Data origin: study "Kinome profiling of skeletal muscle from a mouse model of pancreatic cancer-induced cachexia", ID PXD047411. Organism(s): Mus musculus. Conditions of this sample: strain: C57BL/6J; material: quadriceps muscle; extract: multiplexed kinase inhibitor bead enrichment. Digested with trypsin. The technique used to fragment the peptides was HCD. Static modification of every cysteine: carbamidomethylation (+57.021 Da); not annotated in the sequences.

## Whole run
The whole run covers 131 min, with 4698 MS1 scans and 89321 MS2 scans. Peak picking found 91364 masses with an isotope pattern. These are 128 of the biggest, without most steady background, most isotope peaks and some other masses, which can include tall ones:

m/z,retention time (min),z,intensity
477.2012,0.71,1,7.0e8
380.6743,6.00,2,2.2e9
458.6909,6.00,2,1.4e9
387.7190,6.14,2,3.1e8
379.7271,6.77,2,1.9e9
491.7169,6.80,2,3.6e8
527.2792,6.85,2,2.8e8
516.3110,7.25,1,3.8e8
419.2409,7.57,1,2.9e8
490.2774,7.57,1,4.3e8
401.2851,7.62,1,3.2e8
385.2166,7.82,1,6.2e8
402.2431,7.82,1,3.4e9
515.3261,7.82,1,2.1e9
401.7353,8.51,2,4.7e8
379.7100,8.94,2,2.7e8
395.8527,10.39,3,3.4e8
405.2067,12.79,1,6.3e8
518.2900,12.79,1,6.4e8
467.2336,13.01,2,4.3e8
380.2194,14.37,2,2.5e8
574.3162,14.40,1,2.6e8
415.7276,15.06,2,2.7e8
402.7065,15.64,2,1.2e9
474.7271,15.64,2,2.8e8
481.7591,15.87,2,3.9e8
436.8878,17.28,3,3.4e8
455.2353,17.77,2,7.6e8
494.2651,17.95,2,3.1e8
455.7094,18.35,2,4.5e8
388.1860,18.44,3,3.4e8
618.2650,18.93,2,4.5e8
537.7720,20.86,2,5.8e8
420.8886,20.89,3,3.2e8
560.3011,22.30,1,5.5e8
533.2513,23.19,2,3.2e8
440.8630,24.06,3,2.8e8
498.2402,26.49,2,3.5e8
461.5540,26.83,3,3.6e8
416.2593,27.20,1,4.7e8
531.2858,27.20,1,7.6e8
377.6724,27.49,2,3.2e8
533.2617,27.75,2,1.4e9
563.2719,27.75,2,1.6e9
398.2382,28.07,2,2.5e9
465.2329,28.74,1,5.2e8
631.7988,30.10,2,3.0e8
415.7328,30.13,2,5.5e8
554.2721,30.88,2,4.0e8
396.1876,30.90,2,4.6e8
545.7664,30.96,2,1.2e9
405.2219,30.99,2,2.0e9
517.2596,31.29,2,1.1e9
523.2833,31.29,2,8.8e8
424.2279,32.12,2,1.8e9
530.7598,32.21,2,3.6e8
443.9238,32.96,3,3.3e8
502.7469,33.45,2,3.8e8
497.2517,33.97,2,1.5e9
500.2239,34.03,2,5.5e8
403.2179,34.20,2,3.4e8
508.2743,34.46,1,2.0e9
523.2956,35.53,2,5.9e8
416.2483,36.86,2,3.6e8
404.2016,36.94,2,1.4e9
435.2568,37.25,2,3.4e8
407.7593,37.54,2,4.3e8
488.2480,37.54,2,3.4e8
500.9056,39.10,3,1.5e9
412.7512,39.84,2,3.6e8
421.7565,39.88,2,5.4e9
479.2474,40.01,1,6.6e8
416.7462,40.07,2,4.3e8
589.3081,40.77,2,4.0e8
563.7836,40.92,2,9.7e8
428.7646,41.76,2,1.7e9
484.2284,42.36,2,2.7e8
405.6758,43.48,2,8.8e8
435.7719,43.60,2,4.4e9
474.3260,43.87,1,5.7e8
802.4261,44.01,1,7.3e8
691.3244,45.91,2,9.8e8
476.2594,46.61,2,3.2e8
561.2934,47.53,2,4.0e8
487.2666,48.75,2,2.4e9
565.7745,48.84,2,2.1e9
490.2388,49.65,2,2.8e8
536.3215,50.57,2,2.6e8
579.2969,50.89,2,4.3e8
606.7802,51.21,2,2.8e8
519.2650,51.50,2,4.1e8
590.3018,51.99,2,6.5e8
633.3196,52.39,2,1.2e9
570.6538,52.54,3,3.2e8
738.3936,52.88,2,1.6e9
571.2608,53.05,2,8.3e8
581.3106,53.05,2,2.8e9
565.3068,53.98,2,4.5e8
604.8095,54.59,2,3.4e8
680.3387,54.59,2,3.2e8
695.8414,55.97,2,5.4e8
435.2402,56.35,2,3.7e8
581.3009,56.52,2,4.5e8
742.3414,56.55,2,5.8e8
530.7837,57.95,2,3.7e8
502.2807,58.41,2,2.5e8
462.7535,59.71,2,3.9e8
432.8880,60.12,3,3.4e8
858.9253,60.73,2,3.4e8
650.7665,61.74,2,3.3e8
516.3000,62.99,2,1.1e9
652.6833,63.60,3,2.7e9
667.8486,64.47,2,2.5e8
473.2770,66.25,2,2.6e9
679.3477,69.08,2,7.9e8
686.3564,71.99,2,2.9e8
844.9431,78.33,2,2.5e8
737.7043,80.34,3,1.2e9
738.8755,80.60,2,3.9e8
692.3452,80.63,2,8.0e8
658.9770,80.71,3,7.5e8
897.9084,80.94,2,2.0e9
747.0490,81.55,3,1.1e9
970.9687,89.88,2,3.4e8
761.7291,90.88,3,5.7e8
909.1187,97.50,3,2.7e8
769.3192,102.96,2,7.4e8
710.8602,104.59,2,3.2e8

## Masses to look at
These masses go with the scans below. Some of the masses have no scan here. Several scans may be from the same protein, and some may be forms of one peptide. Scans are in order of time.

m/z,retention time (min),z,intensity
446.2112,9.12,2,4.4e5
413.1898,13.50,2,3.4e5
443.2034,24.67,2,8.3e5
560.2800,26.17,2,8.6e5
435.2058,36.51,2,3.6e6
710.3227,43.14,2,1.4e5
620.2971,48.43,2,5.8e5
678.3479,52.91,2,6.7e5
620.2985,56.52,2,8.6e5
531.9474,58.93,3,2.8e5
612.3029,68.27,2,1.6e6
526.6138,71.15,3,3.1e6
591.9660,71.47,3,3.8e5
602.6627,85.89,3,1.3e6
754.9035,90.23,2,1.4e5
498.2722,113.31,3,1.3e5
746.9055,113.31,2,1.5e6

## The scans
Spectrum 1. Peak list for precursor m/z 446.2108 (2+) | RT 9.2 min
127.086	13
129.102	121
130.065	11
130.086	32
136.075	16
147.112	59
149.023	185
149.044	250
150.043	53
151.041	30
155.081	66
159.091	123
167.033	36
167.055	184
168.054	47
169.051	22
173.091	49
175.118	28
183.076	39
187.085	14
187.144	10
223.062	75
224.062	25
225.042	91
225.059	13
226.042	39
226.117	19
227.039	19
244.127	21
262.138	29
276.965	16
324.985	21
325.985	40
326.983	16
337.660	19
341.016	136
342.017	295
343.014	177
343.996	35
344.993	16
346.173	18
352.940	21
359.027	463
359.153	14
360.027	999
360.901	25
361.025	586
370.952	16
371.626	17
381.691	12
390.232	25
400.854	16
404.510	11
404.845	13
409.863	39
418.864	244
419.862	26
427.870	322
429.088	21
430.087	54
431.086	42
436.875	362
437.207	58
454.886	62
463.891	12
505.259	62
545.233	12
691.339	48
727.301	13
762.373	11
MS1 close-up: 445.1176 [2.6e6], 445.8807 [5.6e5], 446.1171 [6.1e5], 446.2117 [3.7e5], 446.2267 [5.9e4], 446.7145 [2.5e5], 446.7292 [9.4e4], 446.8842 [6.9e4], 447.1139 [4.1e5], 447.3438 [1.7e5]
Interpretation: EAWDKDK
Confidence in the match: 90%
Source protein: Nebulin (Neb, A0A571BF46)
Peak identities: y1 (147.112), y2 (262.138), y3 (390.232), y4 (505.259), y5 (691.339), y5^2+ (346.173), y6 (762.373), y6^2+ (381.691), y1-H2O (129.102), y1-NH3 (130.086), y2-H2O (244.127), y5-NH3^2+ (337.660), b2-H2O (183.076), b6-H2O (727.301), a2 (173.091), precursor-H2O^2+ (437.207), imm(W) (159.091)

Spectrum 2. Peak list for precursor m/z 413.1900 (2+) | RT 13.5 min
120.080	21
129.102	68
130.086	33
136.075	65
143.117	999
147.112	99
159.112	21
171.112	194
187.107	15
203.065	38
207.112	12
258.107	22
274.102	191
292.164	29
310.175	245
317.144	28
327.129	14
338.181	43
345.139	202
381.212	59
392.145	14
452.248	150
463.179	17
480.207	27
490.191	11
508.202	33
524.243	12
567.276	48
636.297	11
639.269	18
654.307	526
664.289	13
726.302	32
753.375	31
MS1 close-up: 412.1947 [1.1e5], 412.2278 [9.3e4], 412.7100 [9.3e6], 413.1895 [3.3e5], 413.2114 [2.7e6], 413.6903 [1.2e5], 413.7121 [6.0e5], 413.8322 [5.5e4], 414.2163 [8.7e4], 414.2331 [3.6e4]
Interpretation: VSDADYR
Confidence in the match: 80%
Next best: something else - 20%
Source protein: Nebulin (Neb, A0A571BF46), if the peptide is right
Peak identities: y2 (338.181), y4 (524.243), y5 (639.269), y6 (726.302), b2 (187.107), a2 (159.112), imm(Y) (136.075)

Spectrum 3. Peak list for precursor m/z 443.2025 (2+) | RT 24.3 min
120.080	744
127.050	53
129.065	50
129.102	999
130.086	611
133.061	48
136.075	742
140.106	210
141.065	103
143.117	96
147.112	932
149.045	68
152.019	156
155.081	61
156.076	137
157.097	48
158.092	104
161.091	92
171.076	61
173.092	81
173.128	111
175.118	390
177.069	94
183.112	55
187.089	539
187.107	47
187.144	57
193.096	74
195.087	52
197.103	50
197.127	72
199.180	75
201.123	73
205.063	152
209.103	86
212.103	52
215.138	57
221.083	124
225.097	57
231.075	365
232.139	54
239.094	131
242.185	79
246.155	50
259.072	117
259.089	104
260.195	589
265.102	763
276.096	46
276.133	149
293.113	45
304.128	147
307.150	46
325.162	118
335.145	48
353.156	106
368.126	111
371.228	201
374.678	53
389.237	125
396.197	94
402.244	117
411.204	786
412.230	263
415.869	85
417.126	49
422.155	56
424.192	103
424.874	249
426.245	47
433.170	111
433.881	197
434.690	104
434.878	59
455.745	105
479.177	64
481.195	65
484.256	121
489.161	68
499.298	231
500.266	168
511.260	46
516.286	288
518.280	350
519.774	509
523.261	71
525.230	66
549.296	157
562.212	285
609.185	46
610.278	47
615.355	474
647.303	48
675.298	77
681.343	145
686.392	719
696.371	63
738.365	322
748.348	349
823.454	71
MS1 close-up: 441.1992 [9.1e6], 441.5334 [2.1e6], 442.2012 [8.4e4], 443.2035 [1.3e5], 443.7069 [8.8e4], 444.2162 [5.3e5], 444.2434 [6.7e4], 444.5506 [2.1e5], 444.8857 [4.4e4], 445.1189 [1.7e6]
Interpretation: M(ox)GYEELK
Confidence in the match: 99%
Source protein: Nebulin (Neb, A0A571BF46)
Peak identities: y1 (147.112), y2 (260.195), y3 (389.237), y4 (518.280), y5 (681.343), y6 (738.365), b2 (205.063), b3 (368.126), y1-H2O (129.102), y1-NH3 (130.086), y2-H2O (242.185), y3-H2O (371.228), y4-H2O (500.266), b2-CH4SO (141.065), b3-CH4SO (304.128), b4-CH4SO (433.170), b5-CH4SO (562.212), b6-CH4SO (675.298), a2 (177.069), precursor-CH4SO^2+ (411.204), precursor-NH3^2+ (434.690), internal-YEE (422.155), internal-GYEE (479.177), imm(Y) (136.075)

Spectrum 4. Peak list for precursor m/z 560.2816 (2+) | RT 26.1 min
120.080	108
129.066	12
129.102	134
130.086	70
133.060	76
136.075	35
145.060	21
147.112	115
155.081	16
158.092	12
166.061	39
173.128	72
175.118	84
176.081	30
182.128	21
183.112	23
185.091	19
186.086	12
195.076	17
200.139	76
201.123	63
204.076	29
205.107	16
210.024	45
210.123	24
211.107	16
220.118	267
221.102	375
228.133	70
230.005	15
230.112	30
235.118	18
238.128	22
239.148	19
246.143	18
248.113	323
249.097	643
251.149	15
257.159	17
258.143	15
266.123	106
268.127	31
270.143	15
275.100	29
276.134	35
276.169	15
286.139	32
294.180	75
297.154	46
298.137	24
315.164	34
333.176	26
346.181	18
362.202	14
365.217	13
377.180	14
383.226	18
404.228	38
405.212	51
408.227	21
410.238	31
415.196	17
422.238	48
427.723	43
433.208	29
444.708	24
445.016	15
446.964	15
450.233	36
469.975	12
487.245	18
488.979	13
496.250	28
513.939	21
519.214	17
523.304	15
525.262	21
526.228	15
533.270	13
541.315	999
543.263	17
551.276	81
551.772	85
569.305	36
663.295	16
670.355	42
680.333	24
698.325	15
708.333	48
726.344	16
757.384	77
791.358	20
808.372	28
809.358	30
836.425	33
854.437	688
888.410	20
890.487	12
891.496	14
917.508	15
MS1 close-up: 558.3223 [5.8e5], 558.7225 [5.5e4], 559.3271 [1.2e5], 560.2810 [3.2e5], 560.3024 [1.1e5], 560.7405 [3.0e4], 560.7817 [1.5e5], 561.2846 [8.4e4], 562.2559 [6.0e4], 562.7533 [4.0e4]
Interpretation: QHPSTFQFK
Confidence in the match: 99%
Source protein: Nebulin (Neb, A0A571BF46)
Peak identities: y1 (147.112), y2 (294.180), y3 (422.238), y4 (569.305), y5 (670.355), y6 (757.384), y7 (854.437), y7^2+ (427.723), y8^2+ (496.250), b2 (266.123), b5^2+ (276.134), b6 (698.325), y1-H2O (129.102), y1-NH3 (130.086), y2-H2O (276.169), y3-H2O (404.228), y3-NH3 (405.212), y7-H2O (836.425), y8-H2O^2+ (487.245), b2-H2O (248.113), b2-NH3 (249.097), b7-H2O (808.372), b7-NH3 (809.358), a2 (238.128), precursor-H2O^2+ (551.276), precursor-NH3^2+ (551.772), internal-PS (185.091), internal-HP (235.118), internal-PST-H2O (268.127), internal-PST (286.139), internal-TFQ (377.180), internal-PSTF (433.208), internal-PSTFQF (708.333), imm(F) (120.080)

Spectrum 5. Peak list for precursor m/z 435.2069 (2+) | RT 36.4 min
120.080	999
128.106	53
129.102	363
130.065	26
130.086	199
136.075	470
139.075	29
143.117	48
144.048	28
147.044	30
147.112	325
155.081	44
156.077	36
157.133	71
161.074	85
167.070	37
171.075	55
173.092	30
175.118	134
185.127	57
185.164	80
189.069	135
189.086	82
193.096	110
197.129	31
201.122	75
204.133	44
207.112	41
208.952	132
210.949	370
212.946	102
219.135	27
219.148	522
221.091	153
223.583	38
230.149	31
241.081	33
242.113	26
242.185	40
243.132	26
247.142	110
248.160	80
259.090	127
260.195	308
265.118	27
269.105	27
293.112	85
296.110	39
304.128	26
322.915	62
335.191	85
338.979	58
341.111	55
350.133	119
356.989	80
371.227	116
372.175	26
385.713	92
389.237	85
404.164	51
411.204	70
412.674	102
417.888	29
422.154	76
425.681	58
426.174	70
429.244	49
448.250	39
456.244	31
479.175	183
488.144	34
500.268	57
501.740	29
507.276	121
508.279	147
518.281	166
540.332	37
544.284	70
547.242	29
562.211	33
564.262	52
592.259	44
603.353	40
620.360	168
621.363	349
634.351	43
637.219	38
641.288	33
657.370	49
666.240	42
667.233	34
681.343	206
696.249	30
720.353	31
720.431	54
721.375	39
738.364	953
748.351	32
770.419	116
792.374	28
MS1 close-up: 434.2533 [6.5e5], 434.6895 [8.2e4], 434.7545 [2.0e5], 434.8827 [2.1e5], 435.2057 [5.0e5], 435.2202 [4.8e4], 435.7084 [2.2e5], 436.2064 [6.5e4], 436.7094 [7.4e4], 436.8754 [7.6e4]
Compared with scan 3, the neutral mass is about 15.99 Da lighter. Recurring here: that scan's y1, y2, y3, y4, y5 and y6. Moved by the same mass: that scan's b2 to 189.069.
Interpretation: MGYEELK
Confidence in the match: 99%
Source protein: Nebulin (Neb, A0A571BF46)
Peak identities: y1 (147.112), y2 (260.195), y3 (389.237), y4 (518.281), y5 (681.343), y6 (738.364), b2 (189.069), y1-H2O (129.102), y1-NH3 (130.086), y2-H2O (242.185), y3-H2O (371.227), y4-H2O (500.268), y6-H2O (720.353), a2 (161.074), internal-GYE (350.133), internal-EEL (372.175), internal-YEE (422.154), internal-GYEE (479.175), imm(Y) (136.075)

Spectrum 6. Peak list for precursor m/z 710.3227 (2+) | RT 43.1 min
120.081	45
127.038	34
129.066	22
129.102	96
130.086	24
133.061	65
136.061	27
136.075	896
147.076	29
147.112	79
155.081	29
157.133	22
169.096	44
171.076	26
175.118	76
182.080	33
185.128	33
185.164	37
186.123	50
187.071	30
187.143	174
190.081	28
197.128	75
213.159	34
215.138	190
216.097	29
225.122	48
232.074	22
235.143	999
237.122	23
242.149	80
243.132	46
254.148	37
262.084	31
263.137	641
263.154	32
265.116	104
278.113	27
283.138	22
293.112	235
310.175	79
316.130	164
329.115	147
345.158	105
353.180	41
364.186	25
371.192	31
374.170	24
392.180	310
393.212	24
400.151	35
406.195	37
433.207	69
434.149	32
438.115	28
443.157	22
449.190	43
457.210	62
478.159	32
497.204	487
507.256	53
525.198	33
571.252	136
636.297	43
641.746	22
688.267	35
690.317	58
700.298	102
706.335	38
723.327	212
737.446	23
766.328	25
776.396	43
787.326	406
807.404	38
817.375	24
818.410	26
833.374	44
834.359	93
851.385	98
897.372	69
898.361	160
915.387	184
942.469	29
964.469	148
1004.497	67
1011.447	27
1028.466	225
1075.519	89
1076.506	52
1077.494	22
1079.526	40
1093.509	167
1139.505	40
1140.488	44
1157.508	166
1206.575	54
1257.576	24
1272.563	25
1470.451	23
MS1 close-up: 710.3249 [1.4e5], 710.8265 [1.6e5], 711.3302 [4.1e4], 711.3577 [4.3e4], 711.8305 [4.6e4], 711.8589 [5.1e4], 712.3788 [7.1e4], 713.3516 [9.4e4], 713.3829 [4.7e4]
Interpretation: VYELQSENM(ox)YK
Confidence in the match: 99%
Source protein: Nebulin (Neb, A0A571BF46)
Peak identities: y1 (147.112), y2 (310.175), y3 (457.210), y4 (571.252), y5 (700.298), y6 (787.326), y7 (915.387), y8 (1028.466), y9 (1157.508), b2 (263.137), b3 (392.180), y1-H2O (129.102), y1-NH3 (130.086), y3-CH4SO (393.212), y4-CH4SO (507.256), y5-CH4SO (636.297), y6-CH4SO (723.327), y7-CH4SO (851.385), y7-H2O (897.372), y7-NH3 (898.361), y7-H2O^2+ (449.190), y8-CH4SO (964.469), y8-NH3 (1011.447), y9-CH4SO (1093.509), y9-H2O (1139.505), y9-NH3 (1140.488), b3-H2O (374.170), a2 (235.143), a3 (364.186), internal-EL-CO (215.138), internal-QS (216.097), internal-EL-H2O (225.122), internal-LQ (242.149), internal-EL (243.132), internal-NM(ox) (262.084), internal-YE-CO (265.116), internal-YE (293.112), internal-ELQ-H2O (353.180), internal-ELQ (371.192), internal-YEL (406.195), internal-SENM(ox) (478.159), imm(Y) (136.075)

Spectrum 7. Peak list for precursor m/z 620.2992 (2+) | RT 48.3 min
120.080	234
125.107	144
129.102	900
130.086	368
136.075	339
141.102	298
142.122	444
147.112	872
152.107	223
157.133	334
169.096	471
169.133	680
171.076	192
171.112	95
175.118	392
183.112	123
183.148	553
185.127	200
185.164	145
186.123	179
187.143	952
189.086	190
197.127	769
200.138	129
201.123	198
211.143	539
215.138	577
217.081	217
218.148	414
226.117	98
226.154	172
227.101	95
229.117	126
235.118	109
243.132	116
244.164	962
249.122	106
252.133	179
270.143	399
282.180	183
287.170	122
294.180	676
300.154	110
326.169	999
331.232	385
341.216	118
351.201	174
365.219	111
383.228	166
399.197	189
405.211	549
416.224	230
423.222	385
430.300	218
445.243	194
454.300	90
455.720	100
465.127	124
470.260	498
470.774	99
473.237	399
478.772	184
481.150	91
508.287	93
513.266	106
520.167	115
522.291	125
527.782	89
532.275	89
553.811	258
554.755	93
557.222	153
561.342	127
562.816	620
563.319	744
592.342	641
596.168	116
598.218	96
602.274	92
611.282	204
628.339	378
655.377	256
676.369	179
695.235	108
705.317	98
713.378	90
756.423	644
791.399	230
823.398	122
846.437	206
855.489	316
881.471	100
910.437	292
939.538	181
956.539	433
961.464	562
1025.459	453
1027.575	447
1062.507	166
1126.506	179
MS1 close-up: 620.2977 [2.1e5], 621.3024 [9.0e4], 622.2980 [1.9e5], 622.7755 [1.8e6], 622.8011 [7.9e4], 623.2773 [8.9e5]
Interpretation: LTDSM(ox)DMVLAK
Confidence in the match: 99%
Source protein: Nebulin (Neb, A0A571BF46)
Peak identities: y1 (147.112), y2 (218.148), y3 (331.232), y4 (430.300), y5 (561.342), y6 (676.369), y7 (823.398), y8 (910.437), y8^2+ (455.720), y9 (1025.459), y10 (1126.506), b2 (215.138), y1-H2O (129.102), y1-NH3 (130.086), y2-H2O (200.138), y2-NH3 (201.123), y8-CH4SO (846.437), y9-CH4SO (961.464), y10-CH4SO (1062.507), y10-H2O^2+ (554.755), b2-H2O (197.127), a2 (187.143), internal-DSM(ox)D (465.127)

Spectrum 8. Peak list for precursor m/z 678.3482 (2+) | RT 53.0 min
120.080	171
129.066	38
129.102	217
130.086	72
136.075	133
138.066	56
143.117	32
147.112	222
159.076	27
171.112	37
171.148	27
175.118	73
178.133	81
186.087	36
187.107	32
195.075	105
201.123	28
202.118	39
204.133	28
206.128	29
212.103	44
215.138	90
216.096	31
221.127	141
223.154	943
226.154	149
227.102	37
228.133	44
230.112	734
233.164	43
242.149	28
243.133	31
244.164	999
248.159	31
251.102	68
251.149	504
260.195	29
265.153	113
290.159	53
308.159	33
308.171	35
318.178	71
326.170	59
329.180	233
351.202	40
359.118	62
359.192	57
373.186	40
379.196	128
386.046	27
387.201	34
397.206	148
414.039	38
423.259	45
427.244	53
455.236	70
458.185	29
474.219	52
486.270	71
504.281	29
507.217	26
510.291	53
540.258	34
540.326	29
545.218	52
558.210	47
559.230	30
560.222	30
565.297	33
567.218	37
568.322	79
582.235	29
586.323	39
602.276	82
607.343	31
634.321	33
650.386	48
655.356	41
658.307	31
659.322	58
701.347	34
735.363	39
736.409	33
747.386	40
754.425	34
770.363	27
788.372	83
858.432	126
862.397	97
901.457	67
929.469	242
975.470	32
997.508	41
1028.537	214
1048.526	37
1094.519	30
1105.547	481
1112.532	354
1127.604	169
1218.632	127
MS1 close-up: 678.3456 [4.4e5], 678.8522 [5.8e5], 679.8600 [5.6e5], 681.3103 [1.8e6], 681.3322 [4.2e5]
Interpretation: HIGFLSVQDDPK
Confidence in the match: 99%
Source protein: Nebulin (Neb, A0A571BF46)
Peak identities: y1 (147.112), y2 (244.164), y3 (359.192), y4 (474.219), y5 (602.276), y6 (701.347), y7 (788.372), y8 (901.457), y9 (1048.526), y10 (1105.547), y11 (1218.632), b2 (251.149), b3 (308.171), b4 (455.236), b5 (568.322), b6 (655.356), b7 (754.425), b9 (997.508), b10 (1112.532), y1-H2O (129.102), y1-NH3 (130.086), y2-H2O (226.154), y7-H2O (770.363), b3-H2O (290.159), b7-H2O (736.409), b10-H2O (1094.519), a2 (223.154), a4 (427.244), a5 (540.326), internal-IG-CO (143.117), internal-IG (171.112), internal-SV (187.107), internal-LS (201.123), internal-VQ (228.133), internal-IGF (318.178), internal-QDD (359.118), internal-VQDD (458.185), imm(F) (120.080)

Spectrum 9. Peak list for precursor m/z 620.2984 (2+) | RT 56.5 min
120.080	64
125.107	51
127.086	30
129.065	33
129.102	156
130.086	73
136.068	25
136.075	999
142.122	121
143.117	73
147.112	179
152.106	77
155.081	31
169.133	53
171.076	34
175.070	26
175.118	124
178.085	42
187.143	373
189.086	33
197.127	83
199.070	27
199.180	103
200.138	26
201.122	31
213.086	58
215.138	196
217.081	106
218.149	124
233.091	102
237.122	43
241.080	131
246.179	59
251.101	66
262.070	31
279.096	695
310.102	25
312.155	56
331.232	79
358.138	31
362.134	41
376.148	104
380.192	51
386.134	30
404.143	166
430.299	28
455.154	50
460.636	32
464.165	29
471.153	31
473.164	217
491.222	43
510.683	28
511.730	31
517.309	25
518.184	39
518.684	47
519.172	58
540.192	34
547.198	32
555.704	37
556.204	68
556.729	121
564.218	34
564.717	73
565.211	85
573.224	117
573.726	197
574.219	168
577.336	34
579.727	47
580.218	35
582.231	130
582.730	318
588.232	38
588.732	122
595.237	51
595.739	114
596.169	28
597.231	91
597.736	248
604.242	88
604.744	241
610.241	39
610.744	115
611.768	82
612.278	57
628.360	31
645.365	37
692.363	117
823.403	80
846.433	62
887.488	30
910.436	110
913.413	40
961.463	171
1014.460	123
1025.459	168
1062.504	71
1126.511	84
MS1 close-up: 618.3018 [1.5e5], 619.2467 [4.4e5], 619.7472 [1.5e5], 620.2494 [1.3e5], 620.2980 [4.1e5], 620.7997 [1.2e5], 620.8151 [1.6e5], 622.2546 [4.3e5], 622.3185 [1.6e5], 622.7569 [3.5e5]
Same precursor as scan 7, but 8 min later. A modification may sit on another residue here, which would move the fragments between the two sites. The peaks in common include that scan's y1, y2, y3, y4, y7, y8, y9 and y10.
Interpretation: LTDSMDM(ox)VLAK
Confidence in the match: 99%
Source protein: Nebulin (Neb, A0A571BF46)
Peak identities: y1 (147.112), y2 (218.149), y3 (331.232), y4 (430.299), y5 (577.336), y6 (692.363), y7 (823.403), y8 (910.436), y9 (1025.459), y10 (1126.511), b2 (215.138), y1-H2O (129.102), y1-NH3 (130.086), y2-H2O (200.138), y2-NH3 (201.122), y6-CH4SO (628.360), y8-CH4SO (846.433), y9-CH4SO (961.463), y10-CH4SO (1062.504), b2-H2O (197.127), b3-H2O (312.155), a2 (187.143)

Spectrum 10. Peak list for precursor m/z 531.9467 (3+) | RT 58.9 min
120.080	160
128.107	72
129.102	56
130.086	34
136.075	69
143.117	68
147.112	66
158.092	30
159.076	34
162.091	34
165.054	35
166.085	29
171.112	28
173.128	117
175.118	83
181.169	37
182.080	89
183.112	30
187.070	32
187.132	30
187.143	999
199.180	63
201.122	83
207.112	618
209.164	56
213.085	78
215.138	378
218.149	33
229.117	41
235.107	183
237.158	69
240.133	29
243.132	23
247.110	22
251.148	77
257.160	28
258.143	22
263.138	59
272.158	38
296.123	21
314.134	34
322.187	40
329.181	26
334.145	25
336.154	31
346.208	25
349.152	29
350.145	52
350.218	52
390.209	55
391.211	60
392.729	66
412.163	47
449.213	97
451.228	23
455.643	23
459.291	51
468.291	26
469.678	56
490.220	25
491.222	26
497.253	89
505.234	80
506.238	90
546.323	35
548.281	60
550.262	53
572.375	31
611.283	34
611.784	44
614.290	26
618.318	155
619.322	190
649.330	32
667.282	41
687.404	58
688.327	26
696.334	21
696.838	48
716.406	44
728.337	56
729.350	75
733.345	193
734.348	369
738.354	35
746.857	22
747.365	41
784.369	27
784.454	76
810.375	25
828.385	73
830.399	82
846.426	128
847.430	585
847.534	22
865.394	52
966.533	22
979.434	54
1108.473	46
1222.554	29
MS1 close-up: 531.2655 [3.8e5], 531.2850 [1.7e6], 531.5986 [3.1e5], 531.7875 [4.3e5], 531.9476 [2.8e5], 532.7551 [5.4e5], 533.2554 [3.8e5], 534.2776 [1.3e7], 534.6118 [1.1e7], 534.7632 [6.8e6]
Interpretation: IHVM(ox)PDTPDILQAK
Confidence in the match: 90%
Source protein: Nebulin (Neb, A0A571BF46)
Peak identities: y1 (147.112), y2 (218.149), y3 (346.208), y4 (459.291), y5 (572.375), y6 (687.404), y7 (784.454), y7^2+ (392.729), b2 (251.148), b3 (350.218), b4 (497.253), b7 (810.375), y1-H2O (129.102), y1-NH3 (130.086), y2-NH3 (201.122), y3-NH3 (329.181)
Probable second peptide in the scan: VTGLLENHNYEFR, 3+, precursor 531.26. Ions: y1 (175.118), b3 (258.143), y2 (322.187), y3 (451.228), y4 (614.290), y5 (728.337), y6 (865.394), y7 (979.434), y8 (1108.473)

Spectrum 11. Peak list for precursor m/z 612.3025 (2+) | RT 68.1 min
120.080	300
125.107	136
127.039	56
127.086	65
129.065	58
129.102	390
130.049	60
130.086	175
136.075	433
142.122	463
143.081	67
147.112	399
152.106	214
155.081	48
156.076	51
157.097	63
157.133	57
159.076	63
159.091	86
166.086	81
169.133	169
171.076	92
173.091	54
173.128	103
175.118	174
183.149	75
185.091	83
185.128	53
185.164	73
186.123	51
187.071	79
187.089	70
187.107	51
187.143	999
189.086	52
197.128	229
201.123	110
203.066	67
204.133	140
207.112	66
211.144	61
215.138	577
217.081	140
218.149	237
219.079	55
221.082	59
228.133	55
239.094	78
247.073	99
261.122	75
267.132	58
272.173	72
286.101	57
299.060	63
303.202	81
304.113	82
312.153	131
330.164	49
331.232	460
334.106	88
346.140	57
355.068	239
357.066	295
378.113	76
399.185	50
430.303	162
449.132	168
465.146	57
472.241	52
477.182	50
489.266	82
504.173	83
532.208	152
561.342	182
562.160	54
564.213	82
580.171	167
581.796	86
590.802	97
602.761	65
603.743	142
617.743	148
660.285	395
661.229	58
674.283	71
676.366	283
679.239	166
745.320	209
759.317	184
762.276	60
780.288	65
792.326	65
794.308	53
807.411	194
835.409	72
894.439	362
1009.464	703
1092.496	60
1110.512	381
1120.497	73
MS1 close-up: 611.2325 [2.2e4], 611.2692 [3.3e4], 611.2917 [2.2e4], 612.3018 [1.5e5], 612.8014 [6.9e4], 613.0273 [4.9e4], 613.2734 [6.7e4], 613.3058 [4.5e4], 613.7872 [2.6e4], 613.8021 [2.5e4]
Against scan 9, the neutral mass is about 15.99 Da lighter. Shared peaks include scan 9's b2, y1, y2, y3 and y4. Shifted by that mass: scan 9's y5 to 561.342, y6 to 676.366, y7 to 807.411, y8 to 894.439, y9 to 1009.464.
Interpretation: LTDSMDMVLAK
Confidence in the match: 99%
Source protein: Nebulin (Neb, A0A571BF46)
Peak identities: y1 (147.112), y2 (218.149), y3 (331.232), y4 (430.303), y5 (561.342), y6 (676.366), y7 (807.411), y8 (894.439), y9 (1009.464), y10 (1110.512), b2 (215.138), b3 (330.164), b7 (794.308), y1-H2O (129.102), y1-NH3 (130.086), y2-NH3 (201.123), y10-H2O (1092.496), b2-H2O (197.128), b3-H2O (312.153), b4-H2O (399.185), a2 (187.143), internal-TDS-H2O (286.101), internal-TDS (304.113), internal-DSM (334.106), internal-DMV (346.140), internal-MDM (378.113), internal-DSMD (449.132), internal-SMDM (465.146), internal-MDMV (477.182)

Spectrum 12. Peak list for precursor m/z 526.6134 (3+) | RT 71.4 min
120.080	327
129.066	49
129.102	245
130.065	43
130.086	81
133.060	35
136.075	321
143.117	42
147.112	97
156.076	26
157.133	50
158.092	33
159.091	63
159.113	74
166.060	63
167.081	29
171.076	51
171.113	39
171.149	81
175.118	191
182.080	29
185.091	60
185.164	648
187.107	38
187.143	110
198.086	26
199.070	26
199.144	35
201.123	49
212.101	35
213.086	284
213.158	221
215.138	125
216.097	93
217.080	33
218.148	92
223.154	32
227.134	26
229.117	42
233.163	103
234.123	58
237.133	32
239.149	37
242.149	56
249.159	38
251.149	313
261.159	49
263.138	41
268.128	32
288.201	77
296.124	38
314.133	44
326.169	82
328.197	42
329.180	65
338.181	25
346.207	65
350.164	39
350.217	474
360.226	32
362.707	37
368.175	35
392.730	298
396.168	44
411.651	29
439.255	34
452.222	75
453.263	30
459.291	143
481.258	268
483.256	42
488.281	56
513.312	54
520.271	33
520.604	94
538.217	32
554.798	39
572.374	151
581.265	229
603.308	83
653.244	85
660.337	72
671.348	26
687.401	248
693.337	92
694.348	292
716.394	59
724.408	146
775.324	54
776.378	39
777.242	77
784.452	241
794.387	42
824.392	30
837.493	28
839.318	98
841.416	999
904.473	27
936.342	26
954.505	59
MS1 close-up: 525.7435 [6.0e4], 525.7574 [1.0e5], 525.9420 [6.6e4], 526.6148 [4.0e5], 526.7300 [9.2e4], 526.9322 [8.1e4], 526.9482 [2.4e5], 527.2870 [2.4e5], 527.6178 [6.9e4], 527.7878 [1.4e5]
Relative to scan 10, the neutral mass is about 16.00 Da lighter. The peaks in common include scan 10's y1, y2, y3, y4, y5, y6, y7 and y7^2+. Moved by the same mass: scan 10's b4 to 481.258, b7 to 794.387.
Interpretation: IHVMPDTPDILQAK
Confidence in the match: 99%
Source protein: Nebulin (Neb, A0A571BF46)
Peak identities: y1 (147.112), y2 (218.148), y3 (346.207), y4 (459.291), y5 (572.374), y6 (687.401), y7 (784.452), y7^2+ (392.730), b2 (251.149), b3 (350.217), b4 (481.258), b6 (693.337), b7 (794.387), y1-H2O (129.102), y1-NH3 (130.086), y2-NH3 (201.123), y3-H2O (328.197), y3-NH3 (329.180), b7-H2O (776.378), a2 (223.154), a4 (453.263), internal-PDT-H2O (296.124), internal-PDT (314.133), internal-PDI (326.169), internal-HVM (368.175), internal-PDIL (439.255)
Probable second peptide in the scan: VIFLENYR, 2+, precursor 527.29. Ions: y1 (175.118), b2 (213.158), y2 (338.181), b3 (360.226), y3 (452.222), y4 (581.265), y5 (694.348), b6 (716.394), y6 (841.416), y7 (954.505)

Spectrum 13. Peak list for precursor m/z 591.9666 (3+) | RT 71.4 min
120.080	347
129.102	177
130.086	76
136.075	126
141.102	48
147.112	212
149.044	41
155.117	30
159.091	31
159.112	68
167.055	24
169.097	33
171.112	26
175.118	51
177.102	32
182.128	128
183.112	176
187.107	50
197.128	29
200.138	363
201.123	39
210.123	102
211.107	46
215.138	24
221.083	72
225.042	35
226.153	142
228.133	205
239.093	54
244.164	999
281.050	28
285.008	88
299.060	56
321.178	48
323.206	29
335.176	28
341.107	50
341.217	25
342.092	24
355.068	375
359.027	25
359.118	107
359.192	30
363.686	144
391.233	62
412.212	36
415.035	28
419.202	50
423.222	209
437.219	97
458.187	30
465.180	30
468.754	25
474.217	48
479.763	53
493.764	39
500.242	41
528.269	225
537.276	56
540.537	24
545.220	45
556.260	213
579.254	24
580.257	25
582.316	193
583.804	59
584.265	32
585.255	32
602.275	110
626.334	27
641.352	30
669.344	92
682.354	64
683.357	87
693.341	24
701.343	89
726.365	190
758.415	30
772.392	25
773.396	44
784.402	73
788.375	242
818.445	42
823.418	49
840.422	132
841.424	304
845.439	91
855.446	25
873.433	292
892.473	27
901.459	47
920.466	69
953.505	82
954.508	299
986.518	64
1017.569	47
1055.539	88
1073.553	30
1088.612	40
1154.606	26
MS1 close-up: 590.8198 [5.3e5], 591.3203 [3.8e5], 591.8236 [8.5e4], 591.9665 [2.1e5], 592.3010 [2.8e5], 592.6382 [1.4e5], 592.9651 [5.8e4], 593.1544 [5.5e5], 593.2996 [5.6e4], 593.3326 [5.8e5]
Compared with scan 8, this peptide measures about 418.20 Da heavier. Recurring here: scan 8's y1, y2, y3, y4, y5, y6, y7 and y8. Shifted by that mass: scan 8's b2 to 669.344 (b6 here), b3 to 726.365 (b7 here), b4 to 873.433 (b8 here), b5 to 986.518 (b9 here), b6 to 1073.553 (b10 here).
Interpretation: (pyro)-QLGHHIGFLSVQDDPK
Confidence in the match: 99%
Source protein: Nebulin (Neb, A0A571BF46)
Peak identities: y1 (147.112), y2 (244.164), y3 (359.192), y4 (474.217), y5 (602.275), y6 (701.343), y7 (788.375), y8 (901.459), b4 (419.202), b5 (556.260), b6 (669.344), b6^2+ (335.176), b7 (726.365), b7^2+ (363.686), b8 (873.433), b8^2+ (437.219), b9 (986.518), b9^2+ (493.764), b10 (1073.553), b10^2+ (537.276), y1-H2O (129.102), y1-NH3 (130.086), y2-H2O (226.153), y5-H2O (584.265), y15-NH3^2+ (823.418), b10-H2O (1055.539), b10-H2O^2+ (528.269), b11-H2O (1154.606), a2 (197.128), a6 (641.352), a8 (845.439), internal-SV-CO (159.112), internal-SV-H2O (169.097), internal-LG (171.112), internal-LS-H2O (183.112), internal-SV (187.107), internal-LS (201.123), internal-QDD (359.118), internal-VQDD (458.187), imm(F) (120.080)
Probable second peptide in the scan: QVIGTGSFFPK, 2+, precursor 590.82. Ions: b2 (228.133), b3 (341.217), y3 (391.233), y6 (682.354), y8 (840.422), y9 (953.505)

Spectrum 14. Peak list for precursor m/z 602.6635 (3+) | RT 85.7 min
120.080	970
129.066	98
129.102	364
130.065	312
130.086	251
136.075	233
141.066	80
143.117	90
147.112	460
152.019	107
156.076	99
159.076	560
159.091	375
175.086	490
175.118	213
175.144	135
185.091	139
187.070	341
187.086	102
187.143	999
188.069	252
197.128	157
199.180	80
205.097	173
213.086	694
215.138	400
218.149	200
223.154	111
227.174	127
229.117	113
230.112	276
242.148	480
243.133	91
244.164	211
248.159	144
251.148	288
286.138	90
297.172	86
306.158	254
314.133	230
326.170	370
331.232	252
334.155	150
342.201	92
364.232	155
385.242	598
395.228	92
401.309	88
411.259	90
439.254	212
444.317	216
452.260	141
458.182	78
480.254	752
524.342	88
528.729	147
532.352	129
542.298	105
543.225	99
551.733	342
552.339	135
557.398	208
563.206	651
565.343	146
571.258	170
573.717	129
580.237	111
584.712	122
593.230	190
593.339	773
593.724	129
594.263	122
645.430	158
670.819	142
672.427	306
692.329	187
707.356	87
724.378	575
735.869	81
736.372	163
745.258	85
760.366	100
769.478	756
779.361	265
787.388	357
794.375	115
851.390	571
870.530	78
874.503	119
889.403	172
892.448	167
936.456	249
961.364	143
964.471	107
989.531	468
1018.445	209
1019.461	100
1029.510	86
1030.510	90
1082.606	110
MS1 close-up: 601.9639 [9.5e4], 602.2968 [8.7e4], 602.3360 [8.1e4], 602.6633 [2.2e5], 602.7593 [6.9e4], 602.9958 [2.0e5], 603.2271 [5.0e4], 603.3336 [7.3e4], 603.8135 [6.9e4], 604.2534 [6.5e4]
Interpretation: TQIHIMPDTPDIILAK
Confidence in the match: 99%
Source protein: Nebulin (Neb, A0A571BF46)
Peak identities: y1 (147.112), y2 (218.149), y3 (331.232), y4 (444.317), y5 (557.398), y6 (672.427), y7 (769.478), y7^2+ (385.242), y8 (870.530), y10 (1082.606), b2 (230.112), b4 (480.254), b5 (593.339), b5^2+ (297.172), b6 (724.378), b8 (936.456), y1-H2O (129.102), y1-NH3 (130.086), b2-NH3 (213.086), b3-NH3 (326.170), b6-NH3 (707.356), a4 (452.260), a5 (565.343), internal-PDT (314.133), internal-DII (342.201), internal-IHI (364.232), internal-PDII (439.254), internal-PDIIL (552.339)
Probable second peptide in the scan: FWLQAEHLSPDASFR, 3+, precursor 601.96. Ions: y1 (175.118), b2 (334.155), y6 (692.329), y7 (779.361), y8 (892.448), y9 (1029.510)

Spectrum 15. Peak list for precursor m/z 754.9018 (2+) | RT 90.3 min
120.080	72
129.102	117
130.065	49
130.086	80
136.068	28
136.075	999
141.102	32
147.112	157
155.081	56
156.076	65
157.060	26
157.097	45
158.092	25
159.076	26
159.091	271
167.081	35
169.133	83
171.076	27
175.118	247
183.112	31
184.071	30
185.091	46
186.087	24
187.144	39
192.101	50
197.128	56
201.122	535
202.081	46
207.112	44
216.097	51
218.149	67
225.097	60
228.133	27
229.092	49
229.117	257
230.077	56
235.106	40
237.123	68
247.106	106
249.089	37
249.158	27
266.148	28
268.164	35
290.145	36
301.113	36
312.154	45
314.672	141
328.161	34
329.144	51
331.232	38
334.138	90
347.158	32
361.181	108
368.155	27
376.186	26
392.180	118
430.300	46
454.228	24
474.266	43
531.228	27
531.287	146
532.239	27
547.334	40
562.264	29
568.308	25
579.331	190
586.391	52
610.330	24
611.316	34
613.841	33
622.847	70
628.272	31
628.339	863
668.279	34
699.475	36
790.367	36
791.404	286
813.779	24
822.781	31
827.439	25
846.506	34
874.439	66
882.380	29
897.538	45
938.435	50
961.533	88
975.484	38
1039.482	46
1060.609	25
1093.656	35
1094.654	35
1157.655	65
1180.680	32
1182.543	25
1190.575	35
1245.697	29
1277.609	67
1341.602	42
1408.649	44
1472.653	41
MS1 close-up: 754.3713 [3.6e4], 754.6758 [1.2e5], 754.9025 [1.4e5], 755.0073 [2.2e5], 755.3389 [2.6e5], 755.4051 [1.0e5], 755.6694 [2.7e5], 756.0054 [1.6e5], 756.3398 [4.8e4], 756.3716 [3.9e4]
Interpretation: YTSPVDM(ox)LGVVLAK
Confidence in the match: 99%
Source protein: Nebulin (Neb, A0A571BF46)
Peak identities: y1 (147.112), y2 (218.149), y3 (331.232), y4 (430.300), y6 (586.391), y7 (699.475), y8 (846.506), y9 (961.533), y10 (1060.609), y11 (1157.655), y11^2+ (579.331), y12^2+ (622.847), y1-H2O (129.102), y1-NH3 (130.086), y2-NH3 (201.122), y9-CH4SO (897.538), y11-CH4SO (1093.656), y11-CH4SO^2+ (547.334), y12-CH4SO (1180.680), y12-H2O^2+ (613.841), b2-H2O (247.106), b3-H2O (334.138), a2 (237.123), internal-PVD (312.154), imm(Y) (136.075), y11-CH4SO isotope (1094.654)

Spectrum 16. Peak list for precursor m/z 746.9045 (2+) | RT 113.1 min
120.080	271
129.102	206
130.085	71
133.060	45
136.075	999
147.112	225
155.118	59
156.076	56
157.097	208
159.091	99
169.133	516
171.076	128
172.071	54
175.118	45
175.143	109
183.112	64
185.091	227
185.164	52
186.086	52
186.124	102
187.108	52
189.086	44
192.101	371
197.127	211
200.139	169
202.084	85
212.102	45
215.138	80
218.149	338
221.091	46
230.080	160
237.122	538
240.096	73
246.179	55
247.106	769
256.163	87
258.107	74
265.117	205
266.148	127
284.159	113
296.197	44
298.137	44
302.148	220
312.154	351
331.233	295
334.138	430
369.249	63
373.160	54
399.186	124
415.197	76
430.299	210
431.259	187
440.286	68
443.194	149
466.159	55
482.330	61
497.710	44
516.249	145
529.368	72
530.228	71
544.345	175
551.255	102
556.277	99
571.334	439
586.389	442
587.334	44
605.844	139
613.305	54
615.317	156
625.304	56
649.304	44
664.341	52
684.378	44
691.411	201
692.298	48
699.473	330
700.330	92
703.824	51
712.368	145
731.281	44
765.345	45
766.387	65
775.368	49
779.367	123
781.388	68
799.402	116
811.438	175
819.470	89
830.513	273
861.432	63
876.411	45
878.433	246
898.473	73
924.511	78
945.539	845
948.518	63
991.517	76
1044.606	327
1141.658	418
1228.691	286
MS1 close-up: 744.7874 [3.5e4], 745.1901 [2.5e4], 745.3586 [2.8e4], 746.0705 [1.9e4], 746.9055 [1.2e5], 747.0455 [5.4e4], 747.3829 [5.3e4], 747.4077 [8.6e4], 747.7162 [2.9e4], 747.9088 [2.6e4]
Compared with scan 15, this peptide measures about 15.99 Da lighter. Shared peaks include that scan's y1, y2, y3, y4, y6 and y7. Moved by the same mass, divided by the ion's charge: that scan's y8 to 830.513, y9 to 945.539, y10 to 1044.606, y11 to 1141.658, y11^2+ to 571.334.
Interpretation: YTSPVDMLGVVLAK
Confidence in the match: 99%
Source protein: Nebulin (Neb, A0A571BF46)
Peak identities: y1 (147.112), y2 (218.149), y3 (331.233), y4 (430.299), y5 (529.368), y6 (586.389), y7 (699.473), y8 (830.513), y9 (945.539), y10 (1044.606), y11 (1141.658), y11^2+ (571.334), y12 (1228.691), b2 (265.117), y1-H2O (129.102), y1-NH3 (130.085), y2-H2O (200.139), y12-H2O^2+ (605.844), b2-H2O (247.106), b3-H2O (334.138), a2 (237.122), internal-GV (157.097), internal-PV-CO (169.133), internal-TS-H2O (171.076), internal-SP (185.091), internal-TS (189.086), internal-PV (197.127), internal-GVV (256.163), internal-SPV-H2O (266.148), internal-SPV (284.159), internal-PVD (312.154), internal-LGVV (369.249), internal-SPVD (399.186), internal-PVDM (443.194), internal-PVDML (556.277), imm(Y) (136.075)

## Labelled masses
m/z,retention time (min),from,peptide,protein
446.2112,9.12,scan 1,EAWDKDK,Neb
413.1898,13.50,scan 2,VSDADYR (uncertain),"Neb, if the peptide is right"
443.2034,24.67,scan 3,M(ox)GYEELK,Neb
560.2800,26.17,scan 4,QHPSTFQFK,Neb
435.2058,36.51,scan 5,MGYEELK,Neb
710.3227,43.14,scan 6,VYELQSENM(ox)YK,Neb
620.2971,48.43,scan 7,LTDSM(ox)DMVLAK,Neb
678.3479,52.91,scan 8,HIGFLSVQDDPK,Neb
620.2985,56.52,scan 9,LTDSMDM(ox)VLAK,Neb
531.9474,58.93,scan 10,IHVM(ox)PDTPDILQAK,Neb
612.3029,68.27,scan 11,LTDSMDMVLAK,Neb
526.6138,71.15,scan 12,IHVMPDTPDILQAK,Neb
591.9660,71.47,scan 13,(pyro)-QLGHHIGFLSVQDDPK,Neb
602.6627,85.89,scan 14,TQIHIMPDTPDIILAK,Neb
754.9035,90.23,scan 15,YTSPVDM(ox)LGVVLAK,Neb
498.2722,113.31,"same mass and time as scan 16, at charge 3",YTSPVDMLGVVLAK,Neb
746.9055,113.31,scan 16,YTSPVDMLGVVLAK,Neb

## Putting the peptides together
- Scans 1, 3, 4, 5, 6, 7, 8, 9, 10, 11, 12, 13, 14, 15 and 16: 10 peptides of Nebulin (Neb, A0A571BF46). These scans cover residues 2201-2209, 2211-2221, 2243-2256, 2310-2325, 2352-2365, 2398-2408, 2477-2499 and 2512-2518 of its 7488 residues. Scan 2 may belong here too.